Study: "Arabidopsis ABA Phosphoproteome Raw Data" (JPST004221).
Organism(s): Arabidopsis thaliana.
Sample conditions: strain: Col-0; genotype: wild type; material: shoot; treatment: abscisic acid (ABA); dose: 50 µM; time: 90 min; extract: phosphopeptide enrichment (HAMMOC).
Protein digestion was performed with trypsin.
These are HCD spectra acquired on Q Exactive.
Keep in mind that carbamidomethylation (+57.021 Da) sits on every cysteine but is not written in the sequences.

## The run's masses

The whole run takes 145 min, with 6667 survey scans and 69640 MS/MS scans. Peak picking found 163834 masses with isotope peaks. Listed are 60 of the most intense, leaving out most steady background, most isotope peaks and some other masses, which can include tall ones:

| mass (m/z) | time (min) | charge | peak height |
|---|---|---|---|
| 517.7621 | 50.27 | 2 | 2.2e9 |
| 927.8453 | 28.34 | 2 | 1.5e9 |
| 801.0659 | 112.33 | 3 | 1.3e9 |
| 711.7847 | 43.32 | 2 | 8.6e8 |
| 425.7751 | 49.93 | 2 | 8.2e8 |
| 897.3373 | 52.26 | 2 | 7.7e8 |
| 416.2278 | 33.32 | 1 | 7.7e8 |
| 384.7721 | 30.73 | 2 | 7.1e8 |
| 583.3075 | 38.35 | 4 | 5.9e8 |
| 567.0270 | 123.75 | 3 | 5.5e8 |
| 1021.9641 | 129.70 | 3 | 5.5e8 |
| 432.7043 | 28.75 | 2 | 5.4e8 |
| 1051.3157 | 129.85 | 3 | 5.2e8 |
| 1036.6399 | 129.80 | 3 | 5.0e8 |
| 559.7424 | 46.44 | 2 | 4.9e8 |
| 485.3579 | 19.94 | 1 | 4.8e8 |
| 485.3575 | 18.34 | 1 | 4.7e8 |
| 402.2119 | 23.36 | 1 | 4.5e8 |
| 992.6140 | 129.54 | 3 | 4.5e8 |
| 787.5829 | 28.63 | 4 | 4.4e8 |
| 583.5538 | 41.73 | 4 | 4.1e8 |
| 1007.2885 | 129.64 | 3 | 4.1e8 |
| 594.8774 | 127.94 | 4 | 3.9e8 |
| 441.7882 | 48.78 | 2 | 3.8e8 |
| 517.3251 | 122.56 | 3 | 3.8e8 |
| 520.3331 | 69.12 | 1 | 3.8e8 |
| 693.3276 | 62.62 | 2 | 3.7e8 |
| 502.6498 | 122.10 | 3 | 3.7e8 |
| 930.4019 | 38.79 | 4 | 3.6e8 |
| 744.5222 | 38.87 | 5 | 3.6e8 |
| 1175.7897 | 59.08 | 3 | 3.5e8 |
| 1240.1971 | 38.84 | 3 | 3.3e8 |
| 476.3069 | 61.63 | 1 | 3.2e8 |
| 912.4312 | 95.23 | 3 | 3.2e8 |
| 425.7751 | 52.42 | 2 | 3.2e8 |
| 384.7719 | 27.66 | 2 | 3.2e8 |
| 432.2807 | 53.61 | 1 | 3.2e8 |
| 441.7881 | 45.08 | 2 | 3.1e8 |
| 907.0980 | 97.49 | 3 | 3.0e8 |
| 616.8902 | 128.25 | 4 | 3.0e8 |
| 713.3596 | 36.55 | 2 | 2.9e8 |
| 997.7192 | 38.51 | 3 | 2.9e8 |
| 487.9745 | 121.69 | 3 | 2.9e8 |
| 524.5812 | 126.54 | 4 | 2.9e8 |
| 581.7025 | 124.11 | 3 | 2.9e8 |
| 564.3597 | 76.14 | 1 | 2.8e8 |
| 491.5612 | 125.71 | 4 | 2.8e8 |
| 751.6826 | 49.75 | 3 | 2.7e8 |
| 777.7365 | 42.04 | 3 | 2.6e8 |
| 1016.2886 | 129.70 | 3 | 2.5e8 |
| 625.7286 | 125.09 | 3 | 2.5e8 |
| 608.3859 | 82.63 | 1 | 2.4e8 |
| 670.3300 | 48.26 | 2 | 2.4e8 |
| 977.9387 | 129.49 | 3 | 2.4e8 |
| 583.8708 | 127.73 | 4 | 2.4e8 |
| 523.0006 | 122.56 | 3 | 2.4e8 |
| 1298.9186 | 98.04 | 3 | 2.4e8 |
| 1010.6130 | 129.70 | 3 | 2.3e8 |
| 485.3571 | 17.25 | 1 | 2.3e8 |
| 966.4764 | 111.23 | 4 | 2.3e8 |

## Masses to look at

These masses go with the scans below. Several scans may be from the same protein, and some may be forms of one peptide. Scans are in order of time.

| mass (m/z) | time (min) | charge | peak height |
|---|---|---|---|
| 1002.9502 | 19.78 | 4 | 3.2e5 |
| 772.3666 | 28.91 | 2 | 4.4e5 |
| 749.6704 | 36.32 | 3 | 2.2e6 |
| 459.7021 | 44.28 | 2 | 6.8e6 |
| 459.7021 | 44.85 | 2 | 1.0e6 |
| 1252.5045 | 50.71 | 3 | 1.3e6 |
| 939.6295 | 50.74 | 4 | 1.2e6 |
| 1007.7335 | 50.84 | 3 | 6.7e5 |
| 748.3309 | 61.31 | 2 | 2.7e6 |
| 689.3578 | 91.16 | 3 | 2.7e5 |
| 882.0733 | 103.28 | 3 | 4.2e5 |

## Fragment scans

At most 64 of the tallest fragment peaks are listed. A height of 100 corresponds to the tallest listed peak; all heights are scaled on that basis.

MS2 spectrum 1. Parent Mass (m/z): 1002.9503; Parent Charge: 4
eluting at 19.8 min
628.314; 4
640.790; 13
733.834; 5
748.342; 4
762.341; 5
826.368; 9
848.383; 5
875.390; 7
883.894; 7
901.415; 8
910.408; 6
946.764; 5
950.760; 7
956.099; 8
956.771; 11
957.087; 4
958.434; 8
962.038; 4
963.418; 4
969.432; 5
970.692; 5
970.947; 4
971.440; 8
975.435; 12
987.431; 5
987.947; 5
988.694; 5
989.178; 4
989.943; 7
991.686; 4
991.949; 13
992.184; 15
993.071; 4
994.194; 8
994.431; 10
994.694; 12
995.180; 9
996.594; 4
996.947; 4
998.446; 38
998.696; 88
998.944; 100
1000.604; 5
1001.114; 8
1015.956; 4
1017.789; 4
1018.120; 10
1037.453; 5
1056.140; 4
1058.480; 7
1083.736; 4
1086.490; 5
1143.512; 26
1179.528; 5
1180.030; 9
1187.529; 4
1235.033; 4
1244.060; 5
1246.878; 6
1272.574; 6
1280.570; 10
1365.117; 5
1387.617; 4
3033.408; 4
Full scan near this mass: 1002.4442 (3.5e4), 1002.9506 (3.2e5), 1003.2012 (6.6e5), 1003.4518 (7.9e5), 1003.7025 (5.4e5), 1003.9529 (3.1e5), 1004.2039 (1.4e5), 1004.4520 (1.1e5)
Possible identities: not identified

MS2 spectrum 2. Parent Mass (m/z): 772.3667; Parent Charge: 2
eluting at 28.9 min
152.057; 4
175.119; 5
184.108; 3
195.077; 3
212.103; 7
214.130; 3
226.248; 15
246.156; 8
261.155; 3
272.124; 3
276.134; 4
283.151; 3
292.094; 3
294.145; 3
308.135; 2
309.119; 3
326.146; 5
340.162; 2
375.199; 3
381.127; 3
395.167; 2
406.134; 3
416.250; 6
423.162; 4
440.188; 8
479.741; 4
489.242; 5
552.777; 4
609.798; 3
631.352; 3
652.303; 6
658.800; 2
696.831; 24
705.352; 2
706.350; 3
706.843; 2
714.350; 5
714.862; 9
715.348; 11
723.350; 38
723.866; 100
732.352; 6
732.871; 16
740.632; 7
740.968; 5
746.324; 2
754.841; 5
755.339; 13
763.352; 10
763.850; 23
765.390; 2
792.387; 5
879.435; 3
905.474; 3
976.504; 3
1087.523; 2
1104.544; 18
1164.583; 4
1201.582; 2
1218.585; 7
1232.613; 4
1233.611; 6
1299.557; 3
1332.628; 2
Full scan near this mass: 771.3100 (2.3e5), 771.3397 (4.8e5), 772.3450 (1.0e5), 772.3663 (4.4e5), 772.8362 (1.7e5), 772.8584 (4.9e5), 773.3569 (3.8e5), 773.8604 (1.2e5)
Possible identities: {"NPNNPQNLYNNNK": "secure"}
Peak assignments:
mz,ion
261.155,y2
375.199,y3
489.242,y4
652.303,y5
765.390,y6
879.435,y7
1104.544,y9
552.777,y9²⁺
1218.585,y10
609.798,y10²⁺
1332.628,y11
715.348,y12²⁺
212.103,b2
326.146,b3
440.188,b4
1087.523,y9-NH3
195.077,b2-NH3
308.135,b3-H2O
309.119,b3-NH3
423.162,b4-NH3
184.108,a2
763.352,precursor-H2O²⁺
763.850,precursor-NH3²⁺
340.162,int(NPQ)

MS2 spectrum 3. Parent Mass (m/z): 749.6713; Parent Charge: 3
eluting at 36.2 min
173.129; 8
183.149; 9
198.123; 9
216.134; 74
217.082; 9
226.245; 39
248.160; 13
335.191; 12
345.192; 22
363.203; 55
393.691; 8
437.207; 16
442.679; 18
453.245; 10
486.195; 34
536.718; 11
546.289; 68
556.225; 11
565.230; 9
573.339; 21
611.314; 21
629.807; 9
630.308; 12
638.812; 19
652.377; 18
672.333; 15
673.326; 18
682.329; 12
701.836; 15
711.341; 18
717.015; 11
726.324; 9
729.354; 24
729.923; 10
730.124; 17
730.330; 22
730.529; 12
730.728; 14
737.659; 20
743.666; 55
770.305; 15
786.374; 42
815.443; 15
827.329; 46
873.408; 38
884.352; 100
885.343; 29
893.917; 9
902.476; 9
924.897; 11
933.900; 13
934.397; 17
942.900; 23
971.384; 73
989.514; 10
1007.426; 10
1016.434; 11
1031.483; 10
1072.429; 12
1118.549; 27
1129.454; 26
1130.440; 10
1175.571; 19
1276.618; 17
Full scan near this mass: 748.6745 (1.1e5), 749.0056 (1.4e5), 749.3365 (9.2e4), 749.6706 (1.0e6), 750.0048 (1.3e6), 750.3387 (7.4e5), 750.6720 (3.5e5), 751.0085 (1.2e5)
Possible identities: {"SKFPLNQSSEGTSGGGS[Phospho]PNSTK": "secure"}
Peak assignments:
mz,ion
248.160,y2
335.191,y3
546.289,y5
770.305,y7
827.329,y8
884.352,y9
442.679,y9²⁺
971.384,y10
486.195,y10²⁺
1072.429,y11
536.718,y11²⁺
1129.454,y12
565.230,y12²⁺
942.900,y19²⁺
1016.434,y20²⁺
216.134,b2
363.203,b3
573.339,b5
815.443,b7
902.476,b8
989.514,b9
1118.549,b10
1175.571,b11
1276.618,b12
638.812,b12²⁺
682.329,b13²⁺
672.333,y7-H3PO4
729.354,y8-H3PO4
786.374,y9-H3PO4
393.691,y9-H3PO4²⁺
873.408,y10-H3PO4
437.207,y10-H3PO4²⁺
1031.483,y12-H3PO4
556.225,y12-H2O²⁺
893.917,y19-H3PO4²⁺
933.900,y19-H2O²⁺
934.397,y19-NH3²⁺
1007.426,y20-H2O²⁺
198.123,b2-H2O
345.192,b3-H2O
629.807,b12-H2O²⁺
673.326,b13-H2O²⁺
701.836,b14-H2O²⁺
717.015,precursor-H3PO4³⁺
743.666,precursor-H2O³⁺
217.082,int(SE)
453.245,int(PLNQ)
630.308,b12-H2O²⁺+i

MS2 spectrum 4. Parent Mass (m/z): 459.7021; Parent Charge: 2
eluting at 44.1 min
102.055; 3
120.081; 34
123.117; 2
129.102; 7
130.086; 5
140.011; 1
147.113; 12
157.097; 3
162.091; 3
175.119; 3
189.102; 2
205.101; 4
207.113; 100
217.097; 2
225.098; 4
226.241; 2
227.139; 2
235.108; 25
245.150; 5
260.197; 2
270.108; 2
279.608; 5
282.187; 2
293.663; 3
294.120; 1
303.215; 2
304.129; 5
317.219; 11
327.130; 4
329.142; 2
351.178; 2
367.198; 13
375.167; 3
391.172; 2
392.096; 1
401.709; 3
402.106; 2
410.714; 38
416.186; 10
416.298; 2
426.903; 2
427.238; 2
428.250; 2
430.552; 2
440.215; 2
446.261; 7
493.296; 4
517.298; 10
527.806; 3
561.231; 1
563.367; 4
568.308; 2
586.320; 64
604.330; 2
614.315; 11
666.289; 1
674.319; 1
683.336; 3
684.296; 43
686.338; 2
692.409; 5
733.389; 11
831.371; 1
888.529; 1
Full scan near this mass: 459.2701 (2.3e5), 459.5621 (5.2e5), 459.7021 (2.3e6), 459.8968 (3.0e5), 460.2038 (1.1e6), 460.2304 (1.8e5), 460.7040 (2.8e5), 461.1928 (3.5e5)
Possible identities: {"SFS[Phospho]AEGLK": "secure"}
Peak assignments:
mz,ion
147.113,y1
260.197,y2
317.219,y3
446.261,y4
517.298,y5
684.296,y6
831.371,y7
416.186,y7²⁺
235.108,b2
402.106,b3
129.102,y1-H2O
130.086,y1-NH3
428.250,y4-H2O
586.320,y6-H3PO4
666.289,y6-H2O
293.663,y6-H3PO4²⁺
733.389,y7-H3PO4
367.198,y7-H3PO4²⁺
217.097,b2-H2O
304.129,b3-H3PO4
375.167,b4-H3PO4
561.231,b6-H3PO4
674.319,b7-H3PO4
207.113,a2
410.714,precursor-H3PO4²⁺
102.055,E immonium
120.081,F immonium

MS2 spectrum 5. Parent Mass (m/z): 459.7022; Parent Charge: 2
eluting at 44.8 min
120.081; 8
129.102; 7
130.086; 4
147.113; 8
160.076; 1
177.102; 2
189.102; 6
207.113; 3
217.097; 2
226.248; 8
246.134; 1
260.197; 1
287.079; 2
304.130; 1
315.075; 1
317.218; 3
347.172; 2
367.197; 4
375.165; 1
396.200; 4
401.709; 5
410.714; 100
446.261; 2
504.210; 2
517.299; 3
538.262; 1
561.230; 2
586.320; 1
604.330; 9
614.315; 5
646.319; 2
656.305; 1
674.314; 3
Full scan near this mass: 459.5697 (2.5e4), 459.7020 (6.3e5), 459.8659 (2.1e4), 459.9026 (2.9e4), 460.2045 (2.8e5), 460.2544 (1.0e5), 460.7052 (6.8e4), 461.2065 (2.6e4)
The same precursor as scan 4. A modification may sit on another residue here, which would move the fragments between the two sites. Shared peaks include scan 4's y1, y2, y3, y4 and y5.
Possible identities: {"S[Phospho]FSAEGLK": "secure"}
Peak assignments:
mz,ion
147.113,y1
260.197,y2
317.218,y3
446.261,y4
517.299,y5
604.330,y6
315.075,b2
129.102,y1-H2O
130.086,y1-NH3
586.320,y6-H2O
367.197,y7-H2O²⁺
217.097,b2-H3PO4
304.130,b3-H3PO4
375.165,b4-H3PO4
504.210,b5-H3PO4
561.230,b6-H3PO4
674.314,b7-H3PO4
287.079,a2
410.714,precursor-H3PO4²⁺
120.081,F immonium

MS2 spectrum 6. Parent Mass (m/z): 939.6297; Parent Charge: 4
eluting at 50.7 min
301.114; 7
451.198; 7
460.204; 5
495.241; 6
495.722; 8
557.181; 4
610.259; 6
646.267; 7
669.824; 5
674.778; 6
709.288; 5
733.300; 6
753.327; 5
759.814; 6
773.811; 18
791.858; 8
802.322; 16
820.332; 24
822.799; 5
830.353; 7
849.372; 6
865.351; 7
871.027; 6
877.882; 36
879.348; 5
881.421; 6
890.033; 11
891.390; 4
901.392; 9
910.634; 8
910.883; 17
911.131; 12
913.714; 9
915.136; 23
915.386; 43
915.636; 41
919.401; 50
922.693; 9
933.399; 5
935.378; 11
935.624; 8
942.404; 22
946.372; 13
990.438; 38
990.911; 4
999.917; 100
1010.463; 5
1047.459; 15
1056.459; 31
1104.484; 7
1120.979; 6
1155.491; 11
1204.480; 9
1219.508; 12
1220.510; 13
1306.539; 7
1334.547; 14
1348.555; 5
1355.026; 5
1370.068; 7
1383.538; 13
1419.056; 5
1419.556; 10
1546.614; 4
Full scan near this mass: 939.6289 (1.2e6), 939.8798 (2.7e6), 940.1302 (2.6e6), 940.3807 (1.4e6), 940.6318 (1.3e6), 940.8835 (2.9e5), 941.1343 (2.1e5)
Possible identities: {"KSGEEDSSVAGGDES[Phospho]EIDEGDEDQSLEKEESSSSK": "secure"}
Peak assignments:
mz,ion
495.241,y5
753.327,y7
881.421,y8
1010.463,y9
669.824,y12²⁺
791.858,y14²⁺
849.372,y15²⁺
877.882,y16²⁺
942.404,y17²⁺
999.917,y18²⁺
1056.459,y19²⁺
1120.979,y20²⁺
1204.480,y21²⁺
1355.026,y24²⁺
1383.538,y25²⁺
922.693,y25³⁺
1419.056,y26²⁺
946.372,y26³⁺
646.267,b6
733.300,b7
820.332,b8
919.401,b9
460.204,b9²⁺
990.438,b10
495.722,b10²⁺
1047.459,b11
1104.484,b12
1219.508,b13
610.259,b13²⁺
1348.555,b14
674.778,b14²⁺
822.799,b16²⁺
879.348,b17²⁺
933.399,y17-H2O²⁺
990.911,y18-H2O²⁺
1155.491,y21-H3PO4²⁺
1334.547,y25-H3PO4²⁺
1370.068,y26-H3PO4²⁺
802.322,b8-H2O
901.392,b9-H2O
451.198,b9-H2O²⁺
709.288,b15-H3PO4²⁺
1546.614,b16-H3PO4
773.811,b16-H3PO4²⁺
830.353,b17-H3PO4²⁺
915.136,precursor-H3PO4⁴⁺
935.378,precursor-NH3⁴⁺
301.114,int(AGGD)
915.386,precursor-H3PO4⁴⁺+i
915.636,precursor-H3PO4⁴⁺+2i
935.624,precursor-NH3⁴⁺+i
1220.510,b13+i
1419.556,y26²⁺+i

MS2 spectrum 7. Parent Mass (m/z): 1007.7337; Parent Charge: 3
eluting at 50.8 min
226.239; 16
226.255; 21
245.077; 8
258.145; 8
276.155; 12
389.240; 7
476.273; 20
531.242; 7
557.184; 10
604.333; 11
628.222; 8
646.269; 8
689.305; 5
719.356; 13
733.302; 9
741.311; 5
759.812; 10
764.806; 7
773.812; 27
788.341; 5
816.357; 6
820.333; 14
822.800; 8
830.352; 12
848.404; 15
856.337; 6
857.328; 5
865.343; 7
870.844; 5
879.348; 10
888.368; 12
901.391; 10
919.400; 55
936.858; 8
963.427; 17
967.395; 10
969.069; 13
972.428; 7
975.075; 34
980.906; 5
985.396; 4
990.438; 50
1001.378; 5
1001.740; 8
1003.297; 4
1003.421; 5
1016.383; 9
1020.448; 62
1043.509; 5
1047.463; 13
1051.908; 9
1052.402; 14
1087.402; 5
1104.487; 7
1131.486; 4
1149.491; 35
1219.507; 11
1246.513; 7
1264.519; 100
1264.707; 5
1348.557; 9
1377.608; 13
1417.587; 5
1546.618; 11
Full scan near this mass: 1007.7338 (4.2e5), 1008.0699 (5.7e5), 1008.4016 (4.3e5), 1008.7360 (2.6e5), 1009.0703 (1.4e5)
Compared with scan 6, the neutral mass is about 734.31 Da lighter. Recurring here: that scan's b9, b10, b11, b12, b13, b14, b16²⁺ and b17²⁺. Shifted by that mass, divided by the ion's charge: that scan's y9 to 276.155 (y2 here), y19²⁺ to 689.305 (y12²⁺ here), y25²⁺ to 1016.383 (y18²⁺ here), y26²⁺ to 1051.908 (y19²⁺ here).
Possible identities: {"KSGEEDSSVAGGDES[Phospho]EIDEGDEDQSLEK": "secure"}
Peak assignments:
mz,ion
276.155,y2
389.240,y3
476.273,y4
604.333,y5
719.356,y6
848.404,y7
963.427,y8
1020.448,y9
1149.491,y10
1264.519,y11
1377.608,y12
689.305,y12²⁺
1016.383,y18²⁺
1051.908,y19²⁺
531.242,b5
646.269,b6
733.302,b7
820.333,b8
919.400,b9
990.438,b10
1047.463,b11
1104.487,b12
1219.507,b13
1348.557,b14
822.800,b16²⁺
879.348,b17²⁺
936.858,b18²⁺
1001.378,b19²⁺
1087.402,b21²⁺
258.145,y2-H2O
1003.421,y9-NH3
1131.486,y10-H2O
1246.513,y11-H2O
788.341,y14-H3PO4²⁺
967.395,y18-H3PO4²⁺
901.391,b9-H2O
972.428,b10-H2O
1417.587,b15-H3PO4
1546.618,b16-H3PO4
773.812,b16-H3PO4²⁺
830.352,b17-H3PO4²⁺
980.906,b20-H3PO4²⁺
975.075,precursor-H3PO4³⁺
1001.740,precursor-H2O³⁺
245.077,int(ED)
1052.402,y19²⁺+i

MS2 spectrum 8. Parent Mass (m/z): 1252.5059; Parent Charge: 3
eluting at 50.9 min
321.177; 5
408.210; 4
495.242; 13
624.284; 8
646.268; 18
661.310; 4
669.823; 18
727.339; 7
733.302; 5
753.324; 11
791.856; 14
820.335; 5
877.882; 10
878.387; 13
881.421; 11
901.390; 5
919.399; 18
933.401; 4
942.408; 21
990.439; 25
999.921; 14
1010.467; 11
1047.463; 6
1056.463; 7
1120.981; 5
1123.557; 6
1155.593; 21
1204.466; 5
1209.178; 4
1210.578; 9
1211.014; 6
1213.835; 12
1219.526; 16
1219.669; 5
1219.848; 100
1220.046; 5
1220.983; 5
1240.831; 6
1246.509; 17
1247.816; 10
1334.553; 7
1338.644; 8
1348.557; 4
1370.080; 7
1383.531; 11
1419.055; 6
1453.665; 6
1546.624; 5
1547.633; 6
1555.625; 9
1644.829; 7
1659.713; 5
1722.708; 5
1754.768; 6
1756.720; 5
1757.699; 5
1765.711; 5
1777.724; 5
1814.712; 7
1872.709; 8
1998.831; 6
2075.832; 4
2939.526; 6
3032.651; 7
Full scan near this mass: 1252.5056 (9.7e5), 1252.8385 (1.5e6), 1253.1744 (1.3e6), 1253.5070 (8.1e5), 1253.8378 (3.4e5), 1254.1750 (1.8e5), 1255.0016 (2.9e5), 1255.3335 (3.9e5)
The same neutral mass as scan 6, in a different charge state and at about the same time. Recurring here: scan 6's y16²⁺, y17²⁺, y18²⁺, y19²⁺, y20²⁺, y21²⁺, y25²⁺ and y26²⁺.
Possible identities: {"KSGEEDSSVAGGDES[Phospho]EIDEGDEDQSLEKEESSSSK": "secure"}
Peak assignments:
mz,ion
321.177,y3
408.210,y4
495.242,y5
624.284,y6
753.324,y7
881.421,y8
1010.467,y9
1123.557,y10
1210.578,y11
1338.644,y12
669.823,y12²⁺
1453.665,y13
727.339,y13²⁺
791.856,y14²⁺
1754.768,y16
877.882,y16²⁺
942.408,y17²⁺
1998.831,y18
999.921,y18²⁺
1056.463,y19²⁺
1120.981,y20²⁺
1204.466,y21²⁺
1383.531,y25²⁺
1419.055,y26²⁺
1555.625,y29²⁺
646.268,b6
733.302,b7
820.335,b8
919.399,b9
990.439,b10
1047.463,b11
1219.526,b13
1348.557,b14
1757.699,b17
1872.709,b18
661.310,y12-NH3²⁺
933.401,y17-H2O²⁺
1334.553,y25-H3PO4²⁺
1370.080,y26-H3PO4²⁺
901.390,b9-H2O
1546.624,b16-H3PO4
1659.713,b17-H3PO4
2075.832,b21-H3PO4
1219.848,precursor-H3PO4³⁺
1246.509,precursor-H2O³⁺
878.387,y16²⁺+i
1547.633,b16-H3PO4+i

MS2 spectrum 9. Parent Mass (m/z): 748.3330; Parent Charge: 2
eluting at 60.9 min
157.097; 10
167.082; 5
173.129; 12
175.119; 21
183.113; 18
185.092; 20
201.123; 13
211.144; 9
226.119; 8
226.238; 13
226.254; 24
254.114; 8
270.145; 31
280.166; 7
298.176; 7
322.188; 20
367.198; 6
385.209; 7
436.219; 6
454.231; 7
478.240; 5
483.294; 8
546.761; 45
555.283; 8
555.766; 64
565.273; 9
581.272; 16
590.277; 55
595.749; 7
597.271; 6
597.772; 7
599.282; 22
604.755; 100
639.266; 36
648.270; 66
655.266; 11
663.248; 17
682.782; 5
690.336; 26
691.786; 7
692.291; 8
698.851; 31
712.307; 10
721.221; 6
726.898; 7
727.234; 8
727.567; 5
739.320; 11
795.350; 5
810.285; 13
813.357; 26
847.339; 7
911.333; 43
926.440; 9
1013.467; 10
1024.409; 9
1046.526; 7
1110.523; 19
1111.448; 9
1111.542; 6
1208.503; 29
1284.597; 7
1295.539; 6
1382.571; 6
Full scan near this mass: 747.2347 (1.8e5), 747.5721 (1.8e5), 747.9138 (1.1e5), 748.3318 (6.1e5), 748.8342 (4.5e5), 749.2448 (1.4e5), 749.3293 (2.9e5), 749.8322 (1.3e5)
Possible identities: {"ISSPSLTM[Oxidation]SSS[Phospho]FR": "favoured", "ISSPSLTM[Oxidation]SS[Phospho]SFR": "outside chance"}
Peak assignments (top candidate):
mz,ion
175.119,y1
322.188,y2
663.248,y5
810.285,y6
911.333,y7
1024.409,y8
1111.448,y9
1208.503,y10
604.755,y10²⁺
1295.539,y11
648.270,y11²⁺
1382.571,y12
691.786,y12²⁺
201.123,b2
385.209,b4
478.240,y4-H3PO4
565.273,y5-H3PO4
712.307,y6-H3PO4
813.357,y7-H3PO4
847.339,y7-CH4SO
926.440,y8-H3PO4
1013.467,y9-H3PO4
1110.523,y10-H3PO4
555.766,y10-H3PO4²⁺
595.749,y10-H2O²⁺
599.282,y11-H3PO4²⁺
639.266,y11-H2O²⁺
1284.597,y12-H3PO4
682.782,y12-H2O²⁺
183.113,b2-H2O
270.145,b3-H2O
367.198,b4-H2O
454.231,b5-H2O
173.129,a2
739.320,precursor-H2O²⁺
157.097,int(SP-CO)
167.082,int(SP-H2O)
185.092,int(SP)
280.166,int(PSL-H2O)
298.176,int(PSL)
692.291,y12²⁺+i

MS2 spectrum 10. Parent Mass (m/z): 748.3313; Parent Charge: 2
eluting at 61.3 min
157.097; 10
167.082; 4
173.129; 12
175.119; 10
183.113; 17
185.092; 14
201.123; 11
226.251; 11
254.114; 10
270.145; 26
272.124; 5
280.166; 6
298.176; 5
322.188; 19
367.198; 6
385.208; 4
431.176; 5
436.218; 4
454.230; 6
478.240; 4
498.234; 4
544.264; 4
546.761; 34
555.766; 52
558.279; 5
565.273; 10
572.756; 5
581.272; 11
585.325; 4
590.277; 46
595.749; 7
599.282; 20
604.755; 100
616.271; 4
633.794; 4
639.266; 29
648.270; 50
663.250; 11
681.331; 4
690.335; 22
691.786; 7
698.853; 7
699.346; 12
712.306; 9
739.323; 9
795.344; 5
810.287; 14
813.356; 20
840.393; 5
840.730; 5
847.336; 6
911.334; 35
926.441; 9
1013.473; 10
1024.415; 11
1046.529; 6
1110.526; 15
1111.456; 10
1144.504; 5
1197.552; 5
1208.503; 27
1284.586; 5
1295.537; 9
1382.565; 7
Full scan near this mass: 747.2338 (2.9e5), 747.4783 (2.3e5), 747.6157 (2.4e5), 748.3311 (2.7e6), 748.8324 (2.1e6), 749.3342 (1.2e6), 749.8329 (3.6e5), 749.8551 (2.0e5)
Possible identities: {"ISSPSLTM[Oxidation]SSS[Phospho]FR": "favoured", "ISSPSLTM[Oxidation]SS[Phospho]SFR": "outside chance"}
Peak assignments (top candidate):
mz,ion
175.119,y1
322.188,y2
663.250,y5
810.287,y6
911.334,y7
1024.415,y8
1111.456,y9
1208.503,y10
604.755,y10²⁺
1295.537,y11
648.270,y11²⁺
1382.565,y12
691.786,y12²⁺
201.123,b2
385.208,b4
585.325,b6
478.240,y4-H3PO4
565.273,y5-H3PO4
712.306,y6-H3PO4
813.356,y7-H3PO4
847.336,y7-CH4SO
926.441,y8-H3PO4
1013.473,y9-H3PO4
1110.526,y10-H3PO4
1144.504,y10-CH4SO
555.766,y10-H3PO4²⁺
572.756,y10-CH4SO²⁺
595.749,y10-H2O²⁺
1197.552,y11-H3PO4
599.282,y11-H3PO4²⁺
616.271,y11-CH4SO²⁺
639.266,y11-H2O²⁺
1284.586,y12-H3PO4
183.113,b2-H2O
270.145,b3-H2O
367.198,b4-H2O
454.230,b5-H2O
173.129,a2
699.346,precursor-H3PO4²⁺
739.323,precursor-H2O²⁺
157.097,int(SP-CO)
167.082,int(SP-H2O)
185.092,int(SP)
254.114,int(SSP-H2O)
272.124,int(SSP)
280.166,int(PSL-H2O)
298.176,int(PSL)

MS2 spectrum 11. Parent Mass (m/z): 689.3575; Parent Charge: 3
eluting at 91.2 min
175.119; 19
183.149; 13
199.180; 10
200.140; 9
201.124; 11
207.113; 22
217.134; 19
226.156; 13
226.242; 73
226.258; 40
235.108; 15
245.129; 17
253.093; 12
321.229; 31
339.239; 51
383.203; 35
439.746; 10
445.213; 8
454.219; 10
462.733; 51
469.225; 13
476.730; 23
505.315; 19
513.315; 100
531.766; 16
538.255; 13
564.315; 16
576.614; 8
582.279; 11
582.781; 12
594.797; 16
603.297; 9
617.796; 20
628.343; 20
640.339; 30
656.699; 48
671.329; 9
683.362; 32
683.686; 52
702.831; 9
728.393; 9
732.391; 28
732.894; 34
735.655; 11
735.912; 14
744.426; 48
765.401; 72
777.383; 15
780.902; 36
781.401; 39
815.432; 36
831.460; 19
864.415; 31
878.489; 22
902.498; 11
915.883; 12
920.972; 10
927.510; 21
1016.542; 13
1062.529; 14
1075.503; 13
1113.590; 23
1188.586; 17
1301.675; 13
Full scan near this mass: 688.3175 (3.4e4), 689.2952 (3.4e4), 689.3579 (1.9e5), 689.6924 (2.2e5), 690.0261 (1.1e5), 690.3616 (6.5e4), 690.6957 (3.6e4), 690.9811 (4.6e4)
Possible identities: {"KPIPS[Phospho]PNFNLIHDPIQR": "probable"}
Peak assignments:
mz,ion
175.119,y1
513.315,y4
628.343,y5
765.401,y6
383.203,y6²⁺
878.489,y7
439.746,y7²⁺
732.391,y12²⁺
864.415,y14²⁺
576.614,y14³⁺
920.972,y15²⁺
226.156,b2
339.239,b3
603.297,b5
1075.503,b9
538.255,b9²⁺
1188.586,b10
594.797,b10²⁺
1301.675,b11
777.383,b13²⁺
815.432,y14-H3PO4²⁺
321.229,b3-H2O
505.315,b5-H3PO4
728.393,b13-H3PO4²⁺
656.699,precursor-H3PO4³⁺
683.362,precursor-H2O³⁺
683.686,precursor-NH3³⁺
253.093,int(HD)
732.894,y12²⁺+i

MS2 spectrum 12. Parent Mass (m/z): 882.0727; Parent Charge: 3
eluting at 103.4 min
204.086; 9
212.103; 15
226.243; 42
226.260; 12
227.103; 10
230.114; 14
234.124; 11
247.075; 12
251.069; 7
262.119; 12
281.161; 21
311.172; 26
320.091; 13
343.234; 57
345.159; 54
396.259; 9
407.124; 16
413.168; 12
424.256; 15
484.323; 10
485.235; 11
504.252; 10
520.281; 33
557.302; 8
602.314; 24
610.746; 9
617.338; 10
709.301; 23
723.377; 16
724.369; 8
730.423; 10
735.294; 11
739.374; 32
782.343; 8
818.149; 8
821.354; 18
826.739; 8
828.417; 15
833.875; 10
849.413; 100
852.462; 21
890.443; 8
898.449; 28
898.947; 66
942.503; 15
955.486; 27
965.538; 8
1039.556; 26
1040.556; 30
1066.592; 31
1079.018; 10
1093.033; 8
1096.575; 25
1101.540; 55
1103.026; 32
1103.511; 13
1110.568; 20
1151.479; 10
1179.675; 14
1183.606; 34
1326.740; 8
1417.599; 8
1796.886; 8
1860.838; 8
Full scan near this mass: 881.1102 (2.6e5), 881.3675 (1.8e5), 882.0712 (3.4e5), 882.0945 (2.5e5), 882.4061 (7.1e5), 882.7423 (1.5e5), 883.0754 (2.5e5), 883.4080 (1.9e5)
Possible identities: {"S[Phospho]M[Oxidation]KPSFDADNEFITLLHGSDPVK": "probable"}
Peak assignments:
mz,ion
343.234,y3
602.314,y6
739.374,y7
852.462,y8
965.538,y9
1066.592,y10
1179.675,y11
1326.740,y12
1101.540,y20²⁺
1151.479,b20²⁺
1093.033,y20-NH3²⁺
345.159,b3-H3PO4
610.746,b11-H3PO4²⁺
849.413,precursor-H3PO4³⁺

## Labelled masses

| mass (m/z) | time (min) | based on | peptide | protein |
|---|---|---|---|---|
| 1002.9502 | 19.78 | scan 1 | not assigned | - |
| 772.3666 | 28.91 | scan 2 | NPNNPQNLYNNNK | GDP-Man:Man(1)GlcNAc(2)-PP-Dol alpha-1,3-mannosyltransferase (A0A654EQE2) |
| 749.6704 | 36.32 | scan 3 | SKFPLNQSSEGTSGGGS[Phospho]PNSTK | MAP70.3 |
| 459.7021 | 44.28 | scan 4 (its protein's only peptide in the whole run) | SFS[Phospho]AEGLK | At2g25620 (rests on one peptide) |
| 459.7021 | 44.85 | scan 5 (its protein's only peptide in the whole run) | S[Phospho]FSAEGLK | At2g25620 (rests on one peptide) |
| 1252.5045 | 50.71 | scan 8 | KSGEEDSSVAGGDES[Phospho]EIDEGDEDQSLEKEESSSSK | GDP-Man:Man(1)GlcNAc(2)-PP-Dol alpha-1,3-mannosyltransferase (A0A654EQE2) |
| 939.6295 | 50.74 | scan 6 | KSGEEDSSVAGGDES[Phospho]EIDEGDEDQSLEKEESSSSK | GDP-Man:Man(1)GlcNAc(2)-PP-Dol alpha-1,3-mannosyltransferase (A0A654EQE2) |
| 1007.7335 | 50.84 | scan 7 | KSGEEDSSVAGGDES[Phospho]EIDEGDEDQSLEK | GDP-Man:Man(1)GlcNAc(2)-PP-Dol alpha-1,3-mannosyltransferase (A0A654EQE2) |
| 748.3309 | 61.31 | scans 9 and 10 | ISSPSLTM[Oxidation]SSS[Phospho]FR (site uncertain) | MAP70.3 |
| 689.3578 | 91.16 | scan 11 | KPIPS[Phospho]PNFNLIHDPIQR | GDP-Man:Man(1)GlcNAc(2)-PP-Dol alpha-1,3-mannosyltransferase (A0A654EQE2) |
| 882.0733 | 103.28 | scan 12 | S[Phospho]M[Oxidation]KPSFDADNEFITLLHGSDPVK | MAP70.3 |

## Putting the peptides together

- Scans 2, 6, 7, 8 and 11: 4 peptides of GDP-Man:Man(1)GlcNAc(2)-PP-Dol alpha-1,3-mannosyltransferase (AN1_LOCUS6924, A0A654EQE2). These scans cover residues 29-45, 73-85 and 150-184 of its 1015 residues.
- Scans 3, 9, 10 and 12: 3 peptides of Microtubule-associated protein 70-3 (MAP70.3, Q9ZUA3). These scans cover residues 26-38, 54-76 and 482-503 of its 629 residues.